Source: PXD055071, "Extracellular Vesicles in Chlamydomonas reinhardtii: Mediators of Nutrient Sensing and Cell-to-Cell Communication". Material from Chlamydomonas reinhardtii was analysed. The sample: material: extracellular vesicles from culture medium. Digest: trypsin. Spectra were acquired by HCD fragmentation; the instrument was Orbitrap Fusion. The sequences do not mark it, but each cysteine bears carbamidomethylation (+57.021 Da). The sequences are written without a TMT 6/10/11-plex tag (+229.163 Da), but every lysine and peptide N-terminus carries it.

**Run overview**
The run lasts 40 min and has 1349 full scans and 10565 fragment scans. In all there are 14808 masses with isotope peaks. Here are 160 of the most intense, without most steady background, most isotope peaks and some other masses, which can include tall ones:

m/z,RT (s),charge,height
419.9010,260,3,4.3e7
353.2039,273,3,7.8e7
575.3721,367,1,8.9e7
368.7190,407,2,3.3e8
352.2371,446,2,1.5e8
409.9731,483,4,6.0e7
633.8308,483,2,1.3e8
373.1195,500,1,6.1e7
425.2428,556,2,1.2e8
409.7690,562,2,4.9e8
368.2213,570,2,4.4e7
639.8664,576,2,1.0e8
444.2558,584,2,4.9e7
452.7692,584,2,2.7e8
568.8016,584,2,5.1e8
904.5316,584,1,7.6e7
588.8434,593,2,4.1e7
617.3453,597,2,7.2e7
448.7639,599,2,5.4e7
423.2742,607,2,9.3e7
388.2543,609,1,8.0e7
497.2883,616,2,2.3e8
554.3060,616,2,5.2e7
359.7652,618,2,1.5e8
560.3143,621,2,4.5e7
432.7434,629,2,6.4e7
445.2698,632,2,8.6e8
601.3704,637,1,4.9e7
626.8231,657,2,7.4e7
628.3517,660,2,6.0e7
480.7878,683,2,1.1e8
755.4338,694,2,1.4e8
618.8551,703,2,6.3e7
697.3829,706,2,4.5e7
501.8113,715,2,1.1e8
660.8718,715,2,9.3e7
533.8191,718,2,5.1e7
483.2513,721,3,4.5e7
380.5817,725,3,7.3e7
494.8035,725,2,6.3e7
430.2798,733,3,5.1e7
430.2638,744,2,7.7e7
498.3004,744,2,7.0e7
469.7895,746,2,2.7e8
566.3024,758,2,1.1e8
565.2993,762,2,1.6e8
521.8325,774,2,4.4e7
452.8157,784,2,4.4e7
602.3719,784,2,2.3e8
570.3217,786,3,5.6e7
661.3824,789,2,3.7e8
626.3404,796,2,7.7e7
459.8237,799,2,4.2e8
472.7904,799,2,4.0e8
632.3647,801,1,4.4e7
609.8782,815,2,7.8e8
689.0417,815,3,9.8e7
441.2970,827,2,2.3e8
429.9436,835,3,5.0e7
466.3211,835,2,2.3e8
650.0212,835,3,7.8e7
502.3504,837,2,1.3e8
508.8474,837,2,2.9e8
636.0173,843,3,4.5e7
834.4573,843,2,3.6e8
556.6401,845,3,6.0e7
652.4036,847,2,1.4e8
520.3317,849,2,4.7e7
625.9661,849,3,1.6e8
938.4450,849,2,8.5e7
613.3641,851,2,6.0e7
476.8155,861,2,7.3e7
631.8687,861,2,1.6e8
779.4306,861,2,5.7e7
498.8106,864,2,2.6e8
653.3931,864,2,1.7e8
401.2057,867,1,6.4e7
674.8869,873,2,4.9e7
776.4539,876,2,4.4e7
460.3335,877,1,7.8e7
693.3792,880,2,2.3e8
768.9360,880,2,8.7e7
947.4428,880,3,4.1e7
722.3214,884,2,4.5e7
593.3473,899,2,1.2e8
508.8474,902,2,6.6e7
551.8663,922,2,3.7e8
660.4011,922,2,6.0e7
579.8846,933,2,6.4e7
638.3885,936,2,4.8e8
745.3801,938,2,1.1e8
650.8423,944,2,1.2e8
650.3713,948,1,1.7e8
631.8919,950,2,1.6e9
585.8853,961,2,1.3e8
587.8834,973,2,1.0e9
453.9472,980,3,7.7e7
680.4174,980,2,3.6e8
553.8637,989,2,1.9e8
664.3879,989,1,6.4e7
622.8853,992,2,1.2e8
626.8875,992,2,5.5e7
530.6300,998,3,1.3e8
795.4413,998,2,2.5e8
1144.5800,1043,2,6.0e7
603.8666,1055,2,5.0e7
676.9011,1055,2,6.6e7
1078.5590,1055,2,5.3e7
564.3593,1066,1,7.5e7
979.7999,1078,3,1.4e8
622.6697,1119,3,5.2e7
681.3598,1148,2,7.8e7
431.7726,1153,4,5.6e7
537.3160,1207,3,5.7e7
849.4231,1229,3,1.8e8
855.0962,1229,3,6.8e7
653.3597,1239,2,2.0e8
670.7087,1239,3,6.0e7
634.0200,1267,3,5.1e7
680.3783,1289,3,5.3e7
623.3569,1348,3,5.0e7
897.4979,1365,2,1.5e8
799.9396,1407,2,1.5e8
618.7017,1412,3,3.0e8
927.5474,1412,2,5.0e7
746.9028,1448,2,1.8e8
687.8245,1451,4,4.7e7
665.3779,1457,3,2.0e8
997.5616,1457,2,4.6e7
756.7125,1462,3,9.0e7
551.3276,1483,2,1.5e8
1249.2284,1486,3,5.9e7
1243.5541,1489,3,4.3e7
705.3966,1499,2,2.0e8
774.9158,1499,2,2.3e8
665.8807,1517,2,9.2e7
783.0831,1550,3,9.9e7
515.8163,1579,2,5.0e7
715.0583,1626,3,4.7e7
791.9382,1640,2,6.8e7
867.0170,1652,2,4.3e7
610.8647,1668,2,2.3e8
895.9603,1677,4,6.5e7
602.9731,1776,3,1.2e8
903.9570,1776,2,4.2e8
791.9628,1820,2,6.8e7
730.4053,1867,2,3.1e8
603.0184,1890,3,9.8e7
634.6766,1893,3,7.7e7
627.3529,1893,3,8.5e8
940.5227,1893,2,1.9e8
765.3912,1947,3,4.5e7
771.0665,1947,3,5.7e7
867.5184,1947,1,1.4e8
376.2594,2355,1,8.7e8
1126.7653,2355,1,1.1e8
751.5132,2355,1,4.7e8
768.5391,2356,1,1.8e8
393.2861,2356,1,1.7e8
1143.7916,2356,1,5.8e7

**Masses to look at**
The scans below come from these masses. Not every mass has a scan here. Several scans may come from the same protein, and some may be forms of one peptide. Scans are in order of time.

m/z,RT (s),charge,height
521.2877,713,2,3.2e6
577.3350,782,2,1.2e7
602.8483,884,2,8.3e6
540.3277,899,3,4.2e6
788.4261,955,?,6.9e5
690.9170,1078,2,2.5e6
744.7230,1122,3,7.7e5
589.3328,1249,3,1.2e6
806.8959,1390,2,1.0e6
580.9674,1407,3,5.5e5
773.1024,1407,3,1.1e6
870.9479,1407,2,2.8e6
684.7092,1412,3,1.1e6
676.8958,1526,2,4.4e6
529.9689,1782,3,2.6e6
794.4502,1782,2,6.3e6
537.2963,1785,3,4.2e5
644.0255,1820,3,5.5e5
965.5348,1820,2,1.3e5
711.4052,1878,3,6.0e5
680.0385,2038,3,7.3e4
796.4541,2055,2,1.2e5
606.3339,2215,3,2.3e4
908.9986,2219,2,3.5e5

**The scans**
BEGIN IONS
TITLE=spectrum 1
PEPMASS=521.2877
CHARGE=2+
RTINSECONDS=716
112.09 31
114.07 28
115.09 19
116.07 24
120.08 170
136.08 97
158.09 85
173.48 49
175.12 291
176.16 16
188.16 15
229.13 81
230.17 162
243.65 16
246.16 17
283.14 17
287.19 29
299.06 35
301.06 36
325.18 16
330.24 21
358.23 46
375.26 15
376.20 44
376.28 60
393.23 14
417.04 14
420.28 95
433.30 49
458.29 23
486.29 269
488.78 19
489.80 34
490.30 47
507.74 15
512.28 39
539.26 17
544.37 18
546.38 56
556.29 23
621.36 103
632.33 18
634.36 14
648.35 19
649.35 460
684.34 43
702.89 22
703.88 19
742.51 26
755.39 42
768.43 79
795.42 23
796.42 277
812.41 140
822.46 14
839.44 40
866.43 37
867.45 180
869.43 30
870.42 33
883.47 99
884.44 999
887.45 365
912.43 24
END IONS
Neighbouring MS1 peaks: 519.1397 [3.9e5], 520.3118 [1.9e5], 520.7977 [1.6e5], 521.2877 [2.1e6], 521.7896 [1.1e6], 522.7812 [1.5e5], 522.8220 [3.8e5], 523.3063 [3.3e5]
Marked peaks:
mz,ion
112.09,immonium R-NH3
120.08,immonium F
136.08,immonium Y
158.09,y1-NH3
175.12,y1
229.13,y2-NH3
230.17,whole tag
246.16,y2
287.19,b1
330.24,a2
358.23,b2
376.20,y3-NH3
458.29,a3
486.29,b3
512.28,precursor-H2O++
539.26,y4-NH3
556.29,y4
621.36,a4
649.35,b4
684.34,y5
755.39,y6
768.43,a5
796.42,b5
867.45,b6
Peptide: GAQYFAR
Probability correct: 0.98
Alternative assignments: -

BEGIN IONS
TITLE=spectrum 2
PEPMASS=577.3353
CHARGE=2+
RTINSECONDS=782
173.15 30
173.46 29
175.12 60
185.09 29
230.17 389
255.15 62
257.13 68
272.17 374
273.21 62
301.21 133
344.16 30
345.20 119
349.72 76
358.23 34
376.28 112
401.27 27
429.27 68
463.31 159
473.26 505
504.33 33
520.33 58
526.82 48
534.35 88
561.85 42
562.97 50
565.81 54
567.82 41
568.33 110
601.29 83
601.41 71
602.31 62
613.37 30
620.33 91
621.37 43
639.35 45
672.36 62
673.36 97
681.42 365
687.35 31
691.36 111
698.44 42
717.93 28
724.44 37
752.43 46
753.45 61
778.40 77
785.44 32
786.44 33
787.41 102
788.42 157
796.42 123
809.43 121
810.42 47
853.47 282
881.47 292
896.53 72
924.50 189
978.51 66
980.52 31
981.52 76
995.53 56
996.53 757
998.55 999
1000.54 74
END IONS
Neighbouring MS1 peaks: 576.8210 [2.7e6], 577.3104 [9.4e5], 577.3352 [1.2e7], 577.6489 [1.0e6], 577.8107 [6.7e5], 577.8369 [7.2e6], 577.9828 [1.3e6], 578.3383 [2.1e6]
Marked peaks:
mz,ion
230.17,whole tag
273.21,a1
301.21,b1
358.23,b2
376.28,y1
463.31,y2
473.26,b3
534.35,y3
568.33,precursor-H2O++
620.33,b4
673.36,b5-H2O
681.42,y4
691.36,b5
778.40,b6
853.47,y6
Peptide: AGDFASK
Probability correct: 0.85
Alternative assignments: -

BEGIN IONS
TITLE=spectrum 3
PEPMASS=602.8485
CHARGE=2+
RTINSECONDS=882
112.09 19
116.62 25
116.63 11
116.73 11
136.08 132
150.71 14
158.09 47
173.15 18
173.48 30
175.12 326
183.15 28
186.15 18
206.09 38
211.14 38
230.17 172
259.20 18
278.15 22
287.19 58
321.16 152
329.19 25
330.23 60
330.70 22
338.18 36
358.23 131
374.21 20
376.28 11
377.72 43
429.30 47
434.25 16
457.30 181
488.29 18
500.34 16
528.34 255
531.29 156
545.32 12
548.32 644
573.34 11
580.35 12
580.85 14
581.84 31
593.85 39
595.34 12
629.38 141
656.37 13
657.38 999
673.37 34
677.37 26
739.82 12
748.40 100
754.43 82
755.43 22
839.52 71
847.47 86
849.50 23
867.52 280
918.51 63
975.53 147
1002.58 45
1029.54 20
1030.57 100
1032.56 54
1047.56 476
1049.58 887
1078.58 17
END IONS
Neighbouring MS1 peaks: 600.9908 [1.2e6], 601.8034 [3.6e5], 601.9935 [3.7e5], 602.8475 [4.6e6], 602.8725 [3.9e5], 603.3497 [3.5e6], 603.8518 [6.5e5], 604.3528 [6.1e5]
Marked peaks:
mz,ion
112.09,immonium R-NH3
136.08,immonium Y
158.09,y1-NH3
175.12,y1
183.15,PL-CO internal
211.14,PL internal
230.17,whole tag
259.20,a1
287.19,b1
321.16,y2-NH3
330.23,a2
338.18,y2
358.23,b2
374.21,PLY internal
429.30,a3
457.30,b3
500.34,a4
528.34,b4
531.29,y4-NH3
548.32,y4
593.85,precursor-H2O++
629.38,a5
657.38,b5
677.37,y5
748.40,y6
754.43,b6
839.52,a7
847.47,y7
849.50,b7-H2O
867.52,b7
918.51,y8
1002.58,a8
1030.57,b8
Peptide: GAVAEPLYR
Probability correct: 0.99
Alternative assignments: -

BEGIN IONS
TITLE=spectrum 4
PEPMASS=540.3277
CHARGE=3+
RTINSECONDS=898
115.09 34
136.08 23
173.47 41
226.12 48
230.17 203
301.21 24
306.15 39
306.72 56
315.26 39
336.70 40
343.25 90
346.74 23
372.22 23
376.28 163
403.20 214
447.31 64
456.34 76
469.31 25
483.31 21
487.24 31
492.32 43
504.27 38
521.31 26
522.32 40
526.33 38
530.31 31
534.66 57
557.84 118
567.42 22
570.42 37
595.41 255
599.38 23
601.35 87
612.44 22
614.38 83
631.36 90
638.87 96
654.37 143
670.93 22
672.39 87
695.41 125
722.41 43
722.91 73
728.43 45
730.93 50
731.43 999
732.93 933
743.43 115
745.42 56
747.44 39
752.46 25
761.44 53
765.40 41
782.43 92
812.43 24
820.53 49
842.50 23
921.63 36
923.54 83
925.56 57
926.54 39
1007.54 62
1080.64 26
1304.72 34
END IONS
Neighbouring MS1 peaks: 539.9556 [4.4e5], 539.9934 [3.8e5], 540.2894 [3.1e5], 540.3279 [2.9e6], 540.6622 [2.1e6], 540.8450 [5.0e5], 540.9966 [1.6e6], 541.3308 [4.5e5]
Marked peaks:
mz,ion
136.08,immonium Y
230.17,whole tag
306.72,b3++
315.26,a1
343.25,b1
346.74,b4-NH3++
376.28,y1
456.34,b2
483.31,b6++
504.27,y6++
534.66,precursor-NH3+++
595.41,b3-NH3
612.44,b3
638.87,y8++
654.37,y3
765.40,y4-NH3
782.43,y4
820.53,b5-NH3
1007.54,y6
1080.64,b7
Peptide: IIRPQQDYK
Probability correct: 0.99
Alternative assignments: -

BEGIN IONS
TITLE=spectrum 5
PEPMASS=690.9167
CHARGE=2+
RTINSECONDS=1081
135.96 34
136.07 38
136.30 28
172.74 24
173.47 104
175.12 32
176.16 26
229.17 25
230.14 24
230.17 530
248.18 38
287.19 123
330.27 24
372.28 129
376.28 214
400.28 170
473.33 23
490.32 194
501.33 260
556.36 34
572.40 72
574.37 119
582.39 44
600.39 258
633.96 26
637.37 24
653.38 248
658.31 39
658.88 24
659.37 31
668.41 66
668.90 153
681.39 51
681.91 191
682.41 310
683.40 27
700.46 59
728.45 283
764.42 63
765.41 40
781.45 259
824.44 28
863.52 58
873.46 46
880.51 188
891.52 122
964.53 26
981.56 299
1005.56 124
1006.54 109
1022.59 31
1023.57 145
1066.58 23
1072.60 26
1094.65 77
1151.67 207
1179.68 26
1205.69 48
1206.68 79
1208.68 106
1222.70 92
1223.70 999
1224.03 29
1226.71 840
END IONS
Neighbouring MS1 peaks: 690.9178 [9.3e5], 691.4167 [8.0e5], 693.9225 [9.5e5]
Marked peaks:
mz,ion
136.07,immonium Y
230.17,whole tag
287.19,b1
372.28,a2
376.28,y1
400.28,b2
473.33,a3
490.32,y2
501.33,b3
572.40,a4
582.39,b4-H2O
600.39,b4
653.38,y3
681.91,precursor-H2O++
682.41,precursor-H2O++ M+1
700.46,a5
728.45,b5
764.42,y4-NH3
781.45,y4
863.52,a6
880.51,y5
891.52,b6
964.53,y6-NH3
981.56,y6
1005.56,b7
1094.65,y7
Peptide: GLTVQYNK
Probability correct: 0.99
Alternative assignments: -

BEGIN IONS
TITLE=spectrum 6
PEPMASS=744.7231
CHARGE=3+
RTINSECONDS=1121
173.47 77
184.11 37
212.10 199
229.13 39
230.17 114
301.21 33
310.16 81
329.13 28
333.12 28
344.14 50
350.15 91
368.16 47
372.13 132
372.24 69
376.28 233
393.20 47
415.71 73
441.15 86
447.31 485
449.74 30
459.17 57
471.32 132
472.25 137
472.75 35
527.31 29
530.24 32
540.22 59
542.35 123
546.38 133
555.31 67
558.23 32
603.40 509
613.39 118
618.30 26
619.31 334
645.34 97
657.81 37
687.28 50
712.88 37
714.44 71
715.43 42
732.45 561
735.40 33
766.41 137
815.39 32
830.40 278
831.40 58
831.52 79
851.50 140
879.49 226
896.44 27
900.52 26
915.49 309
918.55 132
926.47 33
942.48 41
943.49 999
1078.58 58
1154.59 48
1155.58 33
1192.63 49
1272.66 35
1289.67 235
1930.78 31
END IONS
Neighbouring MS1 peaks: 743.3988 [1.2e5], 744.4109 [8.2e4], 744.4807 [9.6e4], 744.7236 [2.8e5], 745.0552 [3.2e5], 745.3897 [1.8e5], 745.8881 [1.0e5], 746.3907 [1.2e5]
Marked peaks:
mz,ion
184.11,PN-CO internal
212.10,PN internal
230.17,whole tag
372.13,PNC internal
376.28,y1
447.31,y2
459.17,PNCS internal
546.38,y3
555.31,b3-CH4SO
558.23,PNCSV internal
603.40,y4
619.31,b3
645.34,y10++
687.28,PNCSVE internal
714.44,y5-H2O
732.45,y5
766.41,b5-CH4SO
830.40,b5
831.52,y6
879.49,b6-CH4SO
915.49,a6
918.55,y7
926.47,b6-NH3
943.49,b6
1078.58,y8
1154.59,b8
1192.63,y9
1272.66,y10-NH3
1289.67,y10
Peptide: QNM[Oxidation]PNIPNCSVEGVAK
Probability correct: 0.99
Alternative assignments: -

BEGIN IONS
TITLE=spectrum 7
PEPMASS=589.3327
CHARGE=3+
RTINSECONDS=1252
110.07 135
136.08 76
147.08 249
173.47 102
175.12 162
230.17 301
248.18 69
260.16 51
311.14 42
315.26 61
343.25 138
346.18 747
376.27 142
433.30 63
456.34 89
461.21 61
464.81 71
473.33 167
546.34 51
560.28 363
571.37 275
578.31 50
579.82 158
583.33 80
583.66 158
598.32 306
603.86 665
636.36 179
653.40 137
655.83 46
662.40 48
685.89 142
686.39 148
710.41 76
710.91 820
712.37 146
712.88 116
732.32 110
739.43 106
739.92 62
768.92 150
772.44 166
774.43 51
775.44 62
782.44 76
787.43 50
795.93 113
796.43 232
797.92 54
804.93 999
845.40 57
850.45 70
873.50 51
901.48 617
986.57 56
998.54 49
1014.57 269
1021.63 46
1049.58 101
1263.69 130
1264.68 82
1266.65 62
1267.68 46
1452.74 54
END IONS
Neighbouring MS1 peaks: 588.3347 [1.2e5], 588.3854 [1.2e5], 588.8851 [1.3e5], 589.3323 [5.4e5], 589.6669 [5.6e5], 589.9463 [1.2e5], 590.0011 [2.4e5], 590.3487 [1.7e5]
Marked peaks:
mz,ion
136.08,immonium Y
175.12,y1
230.17,whole tag
315.26,a1
343.25,b1
346.18,y3
456.34,b2
461.21,y4
464.81,b4++
546.34,b5++
560.28,y5
571.37,b3
583.33,precursor-H2O+++
583.66,precursor-NH3+++
598.32,y8++
603.86,b6++
653.40,b7++
655.83,y9++
710.91,b8++
712.37,y10++
739.43,b9++
787.43,b10-H2O++
796.43,b10++
Peptide: LLDKYDVN[Deamidated]GNR
Probability correct: 0.99
Alternative assignments: -

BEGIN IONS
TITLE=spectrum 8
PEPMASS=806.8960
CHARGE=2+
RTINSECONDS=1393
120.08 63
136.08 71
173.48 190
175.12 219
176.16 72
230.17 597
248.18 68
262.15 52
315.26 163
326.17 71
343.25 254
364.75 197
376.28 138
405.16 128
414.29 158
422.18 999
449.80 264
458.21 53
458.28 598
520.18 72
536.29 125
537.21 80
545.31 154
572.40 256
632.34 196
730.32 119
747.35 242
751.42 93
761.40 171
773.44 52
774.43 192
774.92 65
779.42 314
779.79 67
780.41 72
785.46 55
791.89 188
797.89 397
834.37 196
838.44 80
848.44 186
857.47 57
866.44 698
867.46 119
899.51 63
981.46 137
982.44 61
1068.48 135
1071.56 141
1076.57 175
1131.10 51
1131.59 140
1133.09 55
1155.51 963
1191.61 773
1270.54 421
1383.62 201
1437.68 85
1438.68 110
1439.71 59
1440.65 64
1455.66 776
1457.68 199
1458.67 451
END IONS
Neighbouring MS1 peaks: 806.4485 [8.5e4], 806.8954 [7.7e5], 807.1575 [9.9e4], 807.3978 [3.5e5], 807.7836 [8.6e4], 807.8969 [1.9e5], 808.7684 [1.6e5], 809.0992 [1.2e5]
Marked peaks:
mz,ion
120.08,immonium F
175.12,y1
230.17,whole tag
262.15,y2
315.26,a1
326.17,PLD internal
343.25,b1
405.16,y3-NH3
422.18,y3
458.28,b2
520.18,y4-NH3
537.21,y4
545.31,b3
632.34,b4
730.32,y6-NH3
747.35,y6
751.42,a5
761.40,b5-H2O
779.42,b5
797.89,precursor-H2O++
834.37,y7
848.44,b6-H2O
866.44,b6
981.46,y8
1068.48,y9
1076.57,b8
1155.51,y10
1191.61,b9
1270.54,y11
1438.68,b11
Peptide: LDSSFSPLDCSR
Probability correct: 0.99
Alternative assignments: -

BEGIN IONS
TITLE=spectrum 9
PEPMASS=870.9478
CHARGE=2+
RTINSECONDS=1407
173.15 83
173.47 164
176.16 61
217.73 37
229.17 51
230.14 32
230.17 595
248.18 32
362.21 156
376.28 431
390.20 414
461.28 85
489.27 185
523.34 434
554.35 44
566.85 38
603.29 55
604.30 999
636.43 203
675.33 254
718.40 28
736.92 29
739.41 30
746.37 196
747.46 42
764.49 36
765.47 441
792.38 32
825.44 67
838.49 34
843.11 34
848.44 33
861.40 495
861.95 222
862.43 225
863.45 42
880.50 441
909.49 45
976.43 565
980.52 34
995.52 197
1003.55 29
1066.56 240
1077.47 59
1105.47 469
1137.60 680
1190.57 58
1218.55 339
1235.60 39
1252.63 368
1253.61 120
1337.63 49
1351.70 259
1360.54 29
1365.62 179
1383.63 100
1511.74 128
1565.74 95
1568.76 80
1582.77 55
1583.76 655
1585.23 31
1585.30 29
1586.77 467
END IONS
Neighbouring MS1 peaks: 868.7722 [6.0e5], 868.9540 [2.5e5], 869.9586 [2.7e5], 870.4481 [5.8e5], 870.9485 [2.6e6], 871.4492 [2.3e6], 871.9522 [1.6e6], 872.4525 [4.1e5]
Marked peaks:
mz,ion
230.17,whole tag
362.21,a1
376.28,y1
390.20,b1
461.28,a2
489.27,b2
523.34,y2
604.30,b3
636.43,y3
675.33,b4
746.37,b5
747.46,y4-H2O
765.47,y4
861.40,b6
861.95,precursor-H2O++
862.43,precursor-NH3++
880.50,y5
976.43,b7
995.52,y6
1066.56,y7
1077.47,a8
1105.47,b8
1137.60,y8
1218.55,b9
1235.60,y9-NH3
1252.63,y9
1337.63,a10
1351.70,y10
1365.62,b10
Peptide: CVDAADDEIFK
Probability correct: 0.99
Alternative assignments: -

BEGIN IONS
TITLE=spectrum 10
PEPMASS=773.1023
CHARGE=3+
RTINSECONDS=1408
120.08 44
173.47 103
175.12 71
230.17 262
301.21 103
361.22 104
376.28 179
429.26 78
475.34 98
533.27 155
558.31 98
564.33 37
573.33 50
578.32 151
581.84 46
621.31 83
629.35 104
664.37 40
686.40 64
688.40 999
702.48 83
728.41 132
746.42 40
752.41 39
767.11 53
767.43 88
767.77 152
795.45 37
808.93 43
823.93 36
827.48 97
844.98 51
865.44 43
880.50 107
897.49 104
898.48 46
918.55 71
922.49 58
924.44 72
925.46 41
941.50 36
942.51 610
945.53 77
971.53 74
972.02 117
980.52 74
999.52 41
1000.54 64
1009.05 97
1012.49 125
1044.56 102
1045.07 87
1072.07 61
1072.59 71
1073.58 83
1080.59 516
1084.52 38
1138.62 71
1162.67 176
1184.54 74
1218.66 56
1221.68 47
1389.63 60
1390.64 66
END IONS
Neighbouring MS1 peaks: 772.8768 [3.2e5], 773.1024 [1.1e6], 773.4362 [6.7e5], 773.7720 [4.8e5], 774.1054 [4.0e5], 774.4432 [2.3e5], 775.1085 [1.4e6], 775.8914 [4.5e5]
Marked peaks:
mz,ion
120.08,immonium F
230.17,whole tag
301.21,b1
376.28,y1
429.26,b2
475.34,y2
558.31,b3
573.33,y8-NH3++
578.32,b9++
581.84,y8++
629.35,b4
688.40,y10++
702.48,y4
728.41,b5
767.11,precursor-H2O+++
767.43,precursor-NH3+++
767.77,precursor-NH3+++ M+1
795.45,y12++
827.48,b6
844.98,y13++
865.44,b14++
880.50,y14++
918.55,y6
942.51,b7
971.53,b16++
972.02,b16++ M+1
999.52,b8
1000.54,y16-NH3++
1009.05,y16++
1138.62,b9-NH3
1162.67,y8
Peptide: AQEAVVN[Deamidated]GRPFSENLVK
Probability correct: 0.99
Alternative assignments: -

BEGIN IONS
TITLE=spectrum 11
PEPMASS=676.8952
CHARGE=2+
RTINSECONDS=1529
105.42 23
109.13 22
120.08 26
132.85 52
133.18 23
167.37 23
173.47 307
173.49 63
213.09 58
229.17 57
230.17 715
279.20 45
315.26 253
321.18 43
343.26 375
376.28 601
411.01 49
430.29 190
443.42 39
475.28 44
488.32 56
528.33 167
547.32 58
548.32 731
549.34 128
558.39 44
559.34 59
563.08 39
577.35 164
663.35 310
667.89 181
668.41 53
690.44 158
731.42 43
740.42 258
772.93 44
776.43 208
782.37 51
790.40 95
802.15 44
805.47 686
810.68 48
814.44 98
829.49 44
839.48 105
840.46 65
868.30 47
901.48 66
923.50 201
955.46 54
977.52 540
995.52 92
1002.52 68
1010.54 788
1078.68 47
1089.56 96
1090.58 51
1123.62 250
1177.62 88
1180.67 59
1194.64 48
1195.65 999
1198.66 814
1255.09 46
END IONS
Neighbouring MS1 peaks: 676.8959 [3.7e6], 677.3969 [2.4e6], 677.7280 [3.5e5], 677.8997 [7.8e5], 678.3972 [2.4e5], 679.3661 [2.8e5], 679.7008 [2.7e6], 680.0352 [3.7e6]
Marked peaks:
mz,ion
120.08,immonium F
230.17,whole tag
315.26,a1
343.26,b1
376.28,y1
430.29,b2
548.32,y3
559.34,b3-H2O
577.35,b3
663.35,y4
667.89,precursor-H2O++
690.44,b4
776.43,y5
805.47,b5
923.50,y6
977.52,b7
1010.54,y7
Peptide: ISFIDGDK
Probability correct: 0.99
Alternative assignments: -

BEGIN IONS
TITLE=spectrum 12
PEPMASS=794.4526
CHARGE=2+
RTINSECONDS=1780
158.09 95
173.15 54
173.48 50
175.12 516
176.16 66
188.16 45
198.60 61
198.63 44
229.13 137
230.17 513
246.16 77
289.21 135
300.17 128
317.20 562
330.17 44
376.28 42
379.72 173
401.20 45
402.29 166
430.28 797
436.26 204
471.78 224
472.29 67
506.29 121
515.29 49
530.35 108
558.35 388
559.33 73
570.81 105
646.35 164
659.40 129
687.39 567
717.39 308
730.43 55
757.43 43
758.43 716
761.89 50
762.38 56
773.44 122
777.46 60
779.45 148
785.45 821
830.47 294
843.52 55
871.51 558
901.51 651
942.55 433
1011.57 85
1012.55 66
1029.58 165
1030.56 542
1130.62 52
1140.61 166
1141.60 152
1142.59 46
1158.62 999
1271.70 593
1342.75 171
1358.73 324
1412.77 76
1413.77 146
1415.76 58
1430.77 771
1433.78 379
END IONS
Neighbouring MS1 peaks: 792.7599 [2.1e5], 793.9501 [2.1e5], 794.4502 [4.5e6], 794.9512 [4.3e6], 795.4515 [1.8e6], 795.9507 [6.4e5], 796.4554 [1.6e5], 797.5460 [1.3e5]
Marked peaks:
mz,ion
158.09,y1-NH3
175.12,y1
229.13,y2-NH3
230.17,whole tag
246.16,y2
289.21,a1
300.17,y3-NH3
317.20,b1
330.17,SEL internal
401.20,LASE internal
402.29,a2
530.35,a3
558.35,b3
570.81,y11-H2O++
646.35,y6
659.40,a4
687.39,b4
717.39,y7
730.43,a5
758.43,b5
785.45,precursor-H2O++
830.47,y8
843.52,a6
871.51,b6
901.51,y9
942.55,b7
1011.57,b8-H2O
1012.55,b8-NH3
1029.58,b8
1030.56,y10
1130.62,a9
1140.61,b9-H2O
1141.60,b9-NH3
1158.62,b9
1271.70,b10
1342.75,b11
Peptide: SLQEALASELAAR
Probability correct: 0.99
Alternative assignments: -

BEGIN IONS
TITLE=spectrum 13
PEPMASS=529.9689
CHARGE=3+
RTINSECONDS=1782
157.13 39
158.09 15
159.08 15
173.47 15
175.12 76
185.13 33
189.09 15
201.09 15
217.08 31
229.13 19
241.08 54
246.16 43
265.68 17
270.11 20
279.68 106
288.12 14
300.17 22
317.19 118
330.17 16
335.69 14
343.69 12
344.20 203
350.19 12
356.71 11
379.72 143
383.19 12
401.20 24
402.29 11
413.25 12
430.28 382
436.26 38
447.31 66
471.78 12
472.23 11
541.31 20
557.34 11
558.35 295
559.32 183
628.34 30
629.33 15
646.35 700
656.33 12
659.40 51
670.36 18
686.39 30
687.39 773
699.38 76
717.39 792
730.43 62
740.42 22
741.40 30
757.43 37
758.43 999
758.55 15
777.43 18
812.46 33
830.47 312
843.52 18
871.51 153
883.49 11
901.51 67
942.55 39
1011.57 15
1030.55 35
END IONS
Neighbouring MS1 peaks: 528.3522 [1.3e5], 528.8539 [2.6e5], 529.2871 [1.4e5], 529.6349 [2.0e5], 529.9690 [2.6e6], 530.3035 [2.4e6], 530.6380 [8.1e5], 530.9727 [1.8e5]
Same neutral mass as scan 12, at another charge and at about the same time. Recurring here: that scan's b7, y1, y2, y6, y7, y8, y9 and y10.
Marked peaks:
mz,ion
157.13,AL-CO internal
158.09,y1-NH3
159.08,AS internal
175.12,y1
185.13,AL internal
189.09,SE-CO internal
201.09,EA internal
217.08,SE internal
229.13,y2-NH3
246.16,y2
270.11,ASE-H2O internal
288.12,ASE internal
300.17,y3-NH3
317.19,y3
330.17,SEL internal
350.19,y7-H2O++
401.20,LASE internal
402.29,a2
413.25,y4-NH3
558.35,b3
559.32,y5
628.34,y6-H2O
646.35,y6
659.40,a4
670.36,b4-NH3
687.39,b4
699.38,y7-H2O
717.39,y7
730.43,a5
740.42,b5-H2O
741.40,b5-NH3
758.43,b5
812.46,y8-H2O
830.47,y8
843.52,a6
871.51,b6
883.49,y9-H2O
901.51,y9
942.55,b7
1011.57,b8-H2O
1030.55,y10
Peptide: SLQEALASELAAR
Probability correct: 0.99
Alternative assignments: -

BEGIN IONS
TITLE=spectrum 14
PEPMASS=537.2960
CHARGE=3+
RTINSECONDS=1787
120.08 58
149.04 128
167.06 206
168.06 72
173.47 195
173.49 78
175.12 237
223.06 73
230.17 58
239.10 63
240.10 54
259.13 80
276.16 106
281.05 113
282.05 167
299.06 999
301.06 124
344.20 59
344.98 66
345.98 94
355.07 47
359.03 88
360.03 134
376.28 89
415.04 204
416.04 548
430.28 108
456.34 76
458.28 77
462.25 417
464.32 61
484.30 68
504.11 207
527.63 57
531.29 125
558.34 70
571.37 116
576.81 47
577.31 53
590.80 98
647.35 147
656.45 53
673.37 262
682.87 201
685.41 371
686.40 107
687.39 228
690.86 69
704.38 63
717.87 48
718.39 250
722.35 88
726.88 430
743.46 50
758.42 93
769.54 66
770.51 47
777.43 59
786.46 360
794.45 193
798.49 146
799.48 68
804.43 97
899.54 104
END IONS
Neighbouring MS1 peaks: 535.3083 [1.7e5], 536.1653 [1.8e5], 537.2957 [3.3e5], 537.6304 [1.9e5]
Against scan 12, the neutral mass is about 21.98 Da heavier. Shared peaks include scan 12's b3, b4, b5 and y1.
Marked peaks:
mz,ion
175.12,y1
230.17,whole tag
430.28,b2
462.25,y9++
531.29,precursor-H2O+++
558.34,b3
590.80,y11++
647.35,y12++
687.39,b4
722.35,y7-NH3
758.42,b5
Peptide: SLQEALASELAAR and a sodium ion in place of a proton (+21.982 Da), position not fixed by the fragments
Probability correct: 0.90
Alternative assignments: -

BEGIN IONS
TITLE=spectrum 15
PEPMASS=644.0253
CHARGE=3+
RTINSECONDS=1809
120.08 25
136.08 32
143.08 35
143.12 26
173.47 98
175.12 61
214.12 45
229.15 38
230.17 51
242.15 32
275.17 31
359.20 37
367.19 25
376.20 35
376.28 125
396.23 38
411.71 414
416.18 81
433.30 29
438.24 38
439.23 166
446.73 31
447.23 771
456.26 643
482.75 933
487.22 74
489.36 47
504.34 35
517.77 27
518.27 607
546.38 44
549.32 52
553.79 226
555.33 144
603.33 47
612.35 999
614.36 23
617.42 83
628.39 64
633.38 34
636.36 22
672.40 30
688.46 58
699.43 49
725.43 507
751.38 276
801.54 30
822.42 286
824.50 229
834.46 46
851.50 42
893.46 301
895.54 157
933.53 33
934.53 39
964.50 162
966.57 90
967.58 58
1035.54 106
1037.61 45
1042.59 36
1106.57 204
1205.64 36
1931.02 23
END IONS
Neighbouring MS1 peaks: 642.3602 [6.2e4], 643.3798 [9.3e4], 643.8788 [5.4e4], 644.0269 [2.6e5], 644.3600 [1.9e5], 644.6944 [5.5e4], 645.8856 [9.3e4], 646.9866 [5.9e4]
Marked peaks:
mz,ion
120.08,immonium F
143.08,AA internal
175.12,y1
214.12,AAA internal
230.17,whole tag
242.15,AAV internal
359.20,y3
439.23,y4-NH3
456.26,y4
549.32,b3
555.33,y5
612.35,y6
636.36,b4
725.43,y7
751.38,b5
822.42,b6
824.50,y8
893.46,b7
895.54,y9
964.50,b8
966.57,y10
1035.54,b9
1037.61,y11
1106.57,b10
1205.64,b11
Peptide: TAFSDAAAAAVLGVPPSR
Probability correct: 0.99
Alternative assignments: -

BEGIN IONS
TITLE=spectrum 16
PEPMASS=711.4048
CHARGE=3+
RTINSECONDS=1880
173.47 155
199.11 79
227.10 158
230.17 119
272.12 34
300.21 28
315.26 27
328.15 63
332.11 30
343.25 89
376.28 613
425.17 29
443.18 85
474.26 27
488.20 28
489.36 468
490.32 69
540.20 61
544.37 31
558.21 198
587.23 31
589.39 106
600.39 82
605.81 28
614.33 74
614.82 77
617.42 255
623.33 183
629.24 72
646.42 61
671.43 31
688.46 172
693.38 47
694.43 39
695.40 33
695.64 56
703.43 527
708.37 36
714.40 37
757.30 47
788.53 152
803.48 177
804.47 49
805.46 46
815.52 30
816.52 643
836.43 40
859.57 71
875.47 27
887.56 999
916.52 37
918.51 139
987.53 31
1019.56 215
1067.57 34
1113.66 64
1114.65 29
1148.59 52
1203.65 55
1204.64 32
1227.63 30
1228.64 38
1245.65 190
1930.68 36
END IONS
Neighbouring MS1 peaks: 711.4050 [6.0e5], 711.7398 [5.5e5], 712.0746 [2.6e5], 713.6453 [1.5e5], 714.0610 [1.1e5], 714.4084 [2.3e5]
Marked peaks:
mz,ion
199.11,PE-CO internal
227.10,PE internal
230.17,whole tag
315.26,a1
328.15,PET internal
332.11,TDD internal
343.25,b1
376.28,y1
443.18,PETD internal
489.36,y2
490.32,b2
558.21,PETDD internal
589.39,b3
600.39,y3-NH3
614.33,y9-H2O++
614.82,y9-NH3++
617.42,y3
623.33,y9++
629.24,PETDDA internal
646.42,b4
671.43,y4-NH3
688.46,y4
703.43,b5
788.53,a6
803.48,y5
816.52,b6
887.56,b7
918.51,y6
1019.56,y7
1113.66,b9
1148.59,y8
1227.63,y9-H2O
1228.64,y9-NH3
1245.65,y9
Peptide: IFVGGLAPETDDAQLK
Probability correct: 0.99
Alternative assignments: -

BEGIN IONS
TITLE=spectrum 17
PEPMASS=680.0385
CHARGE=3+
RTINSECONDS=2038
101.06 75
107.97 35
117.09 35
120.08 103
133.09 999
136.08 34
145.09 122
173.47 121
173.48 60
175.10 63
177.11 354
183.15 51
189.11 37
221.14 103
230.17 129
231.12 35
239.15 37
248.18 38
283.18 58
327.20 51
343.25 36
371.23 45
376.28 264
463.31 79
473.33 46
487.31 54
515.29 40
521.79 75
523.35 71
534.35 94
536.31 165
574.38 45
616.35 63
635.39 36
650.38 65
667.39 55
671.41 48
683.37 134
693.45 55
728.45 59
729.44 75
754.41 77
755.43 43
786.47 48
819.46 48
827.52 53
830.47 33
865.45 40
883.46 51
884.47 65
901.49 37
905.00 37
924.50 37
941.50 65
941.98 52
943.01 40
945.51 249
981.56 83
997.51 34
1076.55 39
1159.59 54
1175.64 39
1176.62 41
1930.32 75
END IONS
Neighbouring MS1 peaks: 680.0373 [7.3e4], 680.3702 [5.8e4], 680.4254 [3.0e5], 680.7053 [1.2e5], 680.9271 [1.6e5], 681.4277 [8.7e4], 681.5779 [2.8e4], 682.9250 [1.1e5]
Marked peaks:
mz,ion
120.08,immonium F
230.17,whole tag
376.28,y1
487.31,a3
536.31,y2
616.35,b4
683.37,y3
729.44,b5
754.41,y4
865.45,y5-H2O
883.46,y5
945.51,b7
Peptide: ADVTLTDPLEAFCK
Probability correct: 0.99
Alternative assignments: -

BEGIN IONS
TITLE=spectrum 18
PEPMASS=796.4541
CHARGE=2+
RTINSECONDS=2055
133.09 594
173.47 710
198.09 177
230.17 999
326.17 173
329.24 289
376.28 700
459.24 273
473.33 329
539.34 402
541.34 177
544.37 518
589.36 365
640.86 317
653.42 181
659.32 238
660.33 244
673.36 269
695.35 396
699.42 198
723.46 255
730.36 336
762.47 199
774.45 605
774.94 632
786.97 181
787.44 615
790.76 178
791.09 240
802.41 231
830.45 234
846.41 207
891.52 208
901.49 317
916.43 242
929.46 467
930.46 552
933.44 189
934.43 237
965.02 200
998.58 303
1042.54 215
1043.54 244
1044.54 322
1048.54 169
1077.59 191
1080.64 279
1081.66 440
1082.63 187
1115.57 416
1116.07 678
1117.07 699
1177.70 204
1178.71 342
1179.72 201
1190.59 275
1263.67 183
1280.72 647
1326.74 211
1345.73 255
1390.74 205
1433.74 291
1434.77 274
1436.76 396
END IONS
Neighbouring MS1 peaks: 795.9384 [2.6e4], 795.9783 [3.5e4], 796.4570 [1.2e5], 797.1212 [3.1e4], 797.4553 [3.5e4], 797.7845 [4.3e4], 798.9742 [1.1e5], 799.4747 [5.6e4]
Marked peaks:
mz,ion
230.17,whole tag
329.24,b1
376.28,y1
544.37,y3
762.47,y5
787.44,precursor-H2O++
830.45,b4
891.52,y6
901.49,b5
1048.54,b6
1077.59,y7
1263.67,y8
Peptide: VWWEAFPAK
Probability correct: 0.99
Alternative assignments: -

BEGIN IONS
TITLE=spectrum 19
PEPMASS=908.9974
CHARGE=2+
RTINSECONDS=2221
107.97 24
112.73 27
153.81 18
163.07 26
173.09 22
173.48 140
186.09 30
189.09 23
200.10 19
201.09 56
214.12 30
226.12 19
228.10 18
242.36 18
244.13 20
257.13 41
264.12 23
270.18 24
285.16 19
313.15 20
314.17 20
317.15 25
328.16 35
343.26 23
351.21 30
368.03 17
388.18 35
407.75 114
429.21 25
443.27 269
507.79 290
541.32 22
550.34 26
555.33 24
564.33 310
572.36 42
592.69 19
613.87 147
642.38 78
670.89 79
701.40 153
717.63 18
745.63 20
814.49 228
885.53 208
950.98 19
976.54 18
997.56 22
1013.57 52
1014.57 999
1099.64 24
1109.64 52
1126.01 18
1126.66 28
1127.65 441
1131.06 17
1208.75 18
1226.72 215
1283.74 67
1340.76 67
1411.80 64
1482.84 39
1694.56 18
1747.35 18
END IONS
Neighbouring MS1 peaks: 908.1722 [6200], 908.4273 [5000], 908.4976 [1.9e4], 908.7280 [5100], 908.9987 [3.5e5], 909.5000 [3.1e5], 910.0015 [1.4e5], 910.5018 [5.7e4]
Marked peaks:
mz,ion
163.07,y2
173.09,AT internal
186.09,GGA internal
189.09,TS internal
200.10,GAA internal
201.09,AE internal
214.12,VGG internal
244.13,AAT internal
257.13,GGAA internal
264.12,y3
270.18,IVG internal
285.16,VGGA internal
314.17,ELA internal
317.15,y4-H2O
343.26,b1
388.18,y5-H2O
555.33,b3-NH3
572.36,b3
701.40,b4
814.49,b5
885.53,b6
1014.57,b7
1109.64,b8-H2O
1127.65,b8
1226.72,b9
1283.74,b10
1340.76,b11
1411.80,b12
1482.84,b13
Peptide: ITQELAEIVGGAAATSG
Probability correct: 0.99
Alternative assignments: -

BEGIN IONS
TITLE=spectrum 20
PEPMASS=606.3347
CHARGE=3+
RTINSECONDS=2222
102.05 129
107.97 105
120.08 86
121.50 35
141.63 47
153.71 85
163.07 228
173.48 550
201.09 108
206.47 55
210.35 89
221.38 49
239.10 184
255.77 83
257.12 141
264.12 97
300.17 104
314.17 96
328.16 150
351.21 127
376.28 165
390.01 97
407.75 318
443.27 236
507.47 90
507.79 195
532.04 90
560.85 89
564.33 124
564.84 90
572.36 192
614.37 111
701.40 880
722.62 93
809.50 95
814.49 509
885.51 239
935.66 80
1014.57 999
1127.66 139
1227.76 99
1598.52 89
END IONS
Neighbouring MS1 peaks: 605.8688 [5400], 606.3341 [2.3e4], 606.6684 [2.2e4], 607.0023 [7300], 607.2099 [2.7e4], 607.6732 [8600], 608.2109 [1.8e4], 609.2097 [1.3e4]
Same neutral mass as scan 19, in a different charge state and at about the same time. Shared peaks include scan 19's b3, b4, b5, b6, b7, b8, y2 and y3.
Marked peaks:
mz,ion
102.05,immonium E
163.07,y2
201.09,AE internal
257.12,GGAA internal
264.12,y3
314.17,ELA internal
572.36,b3
701.40,b4
814.49,b5
885.51,b6
1014.57,b7
1127.66,b8
Peptide: ITQELAEIVGGAAATSG
Probability correct: 0.99
Alternative assignments: -

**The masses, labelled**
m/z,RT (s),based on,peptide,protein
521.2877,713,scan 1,GAQYFAR,ATPC
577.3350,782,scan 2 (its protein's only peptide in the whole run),AGDFASK,Uncharacterized protein (A8ILP7) (rests on one peptide)
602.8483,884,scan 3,GAVAEPLYR,SAM domain-containing protein (A0A2K3CW66)
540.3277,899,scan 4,IIRPQQDYK,Citrate synthase (A0A2K3DVJ7)
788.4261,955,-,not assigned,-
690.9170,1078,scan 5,GLTVQYNK,ATPC
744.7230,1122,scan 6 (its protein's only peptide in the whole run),QNM[Oxidation]PNIPNCSVEGVAK,transketolase (A8IAN1) (rests on one peptide)
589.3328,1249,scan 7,LLDKYDVN[Deamidated]GNR,EF-hand domain-containing protein (A8I3M2)
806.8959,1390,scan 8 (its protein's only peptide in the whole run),LDSSFSPLDCSR,Right handed beta helix domain-containing protein (A0A2K3DCU8) (rests on one peptide)
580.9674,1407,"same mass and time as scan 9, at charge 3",CVDAADDEIFK,ATPC
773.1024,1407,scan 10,AQEAVVN[Deamidated]GRPFSENLVK,ATPC
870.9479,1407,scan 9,CVDAADDEIFK,ATPC
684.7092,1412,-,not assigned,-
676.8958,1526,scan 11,ISFIDGDK,Citrate synthase (A0A2K3DVJ7)
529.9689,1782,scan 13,SLQEALASELAAR,ATPC
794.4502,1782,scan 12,SLQEALASELAAR,ATPC
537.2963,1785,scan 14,"SLQEALASELAAR and a sodium ion in place of a proton (+21.982 Da), position not fixed by the fragments",ATPC
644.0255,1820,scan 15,TAFSDAAAAAVLGVPPSR,SAM domain-containing protein (A0A2K3CW66)
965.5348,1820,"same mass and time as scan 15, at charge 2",TAFSDAAAAAVLGVPPSR,SAM domain-containing protein (A0A2K3CW66)
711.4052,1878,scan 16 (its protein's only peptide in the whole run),IFVGGLAPETDDAQLK,RRM domain-containing protein (A0A2K3D5I3) (rests on one peptide)
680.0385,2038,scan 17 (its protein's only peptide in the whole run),ADVTLTDPLEAFCK,CP12 (rests on one peptide)
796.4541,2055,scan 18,VWWEAFPAK,SAM domain-containing protein (A0A2K3CW66)
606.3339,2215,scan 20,ITQELAEIVGGAAATSG,ATPC
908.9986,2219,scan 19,ITQELAEIVGGAAATSG,ATPC

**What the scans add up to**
- Scans 1, 5, 9, 10, 12, 13, 14, 19 and 20: 6 peptides of ATP synthase gamma chain, chloroplastic (ATPC, P12113). These scans cover residues 68-84, 157-163, 239-249, 300-312, 329-336 and 342-358 of its 358 residues.
- Scans 3, 15 and 18: 3 peptides of SAM domain-containing protein (CHLRE_16g687966v5, A0A2K3CW66). These scans cover residues 459-467, 845-862 and 1208-1216 of its 1307 residues.
- Scans 4 and 11: 2 peptides of Citrate synthase (CHLRE_03g149100v5, A0A2K3DVJ7). These scans cover residues 92-99 and 447-455 of its 495 residues.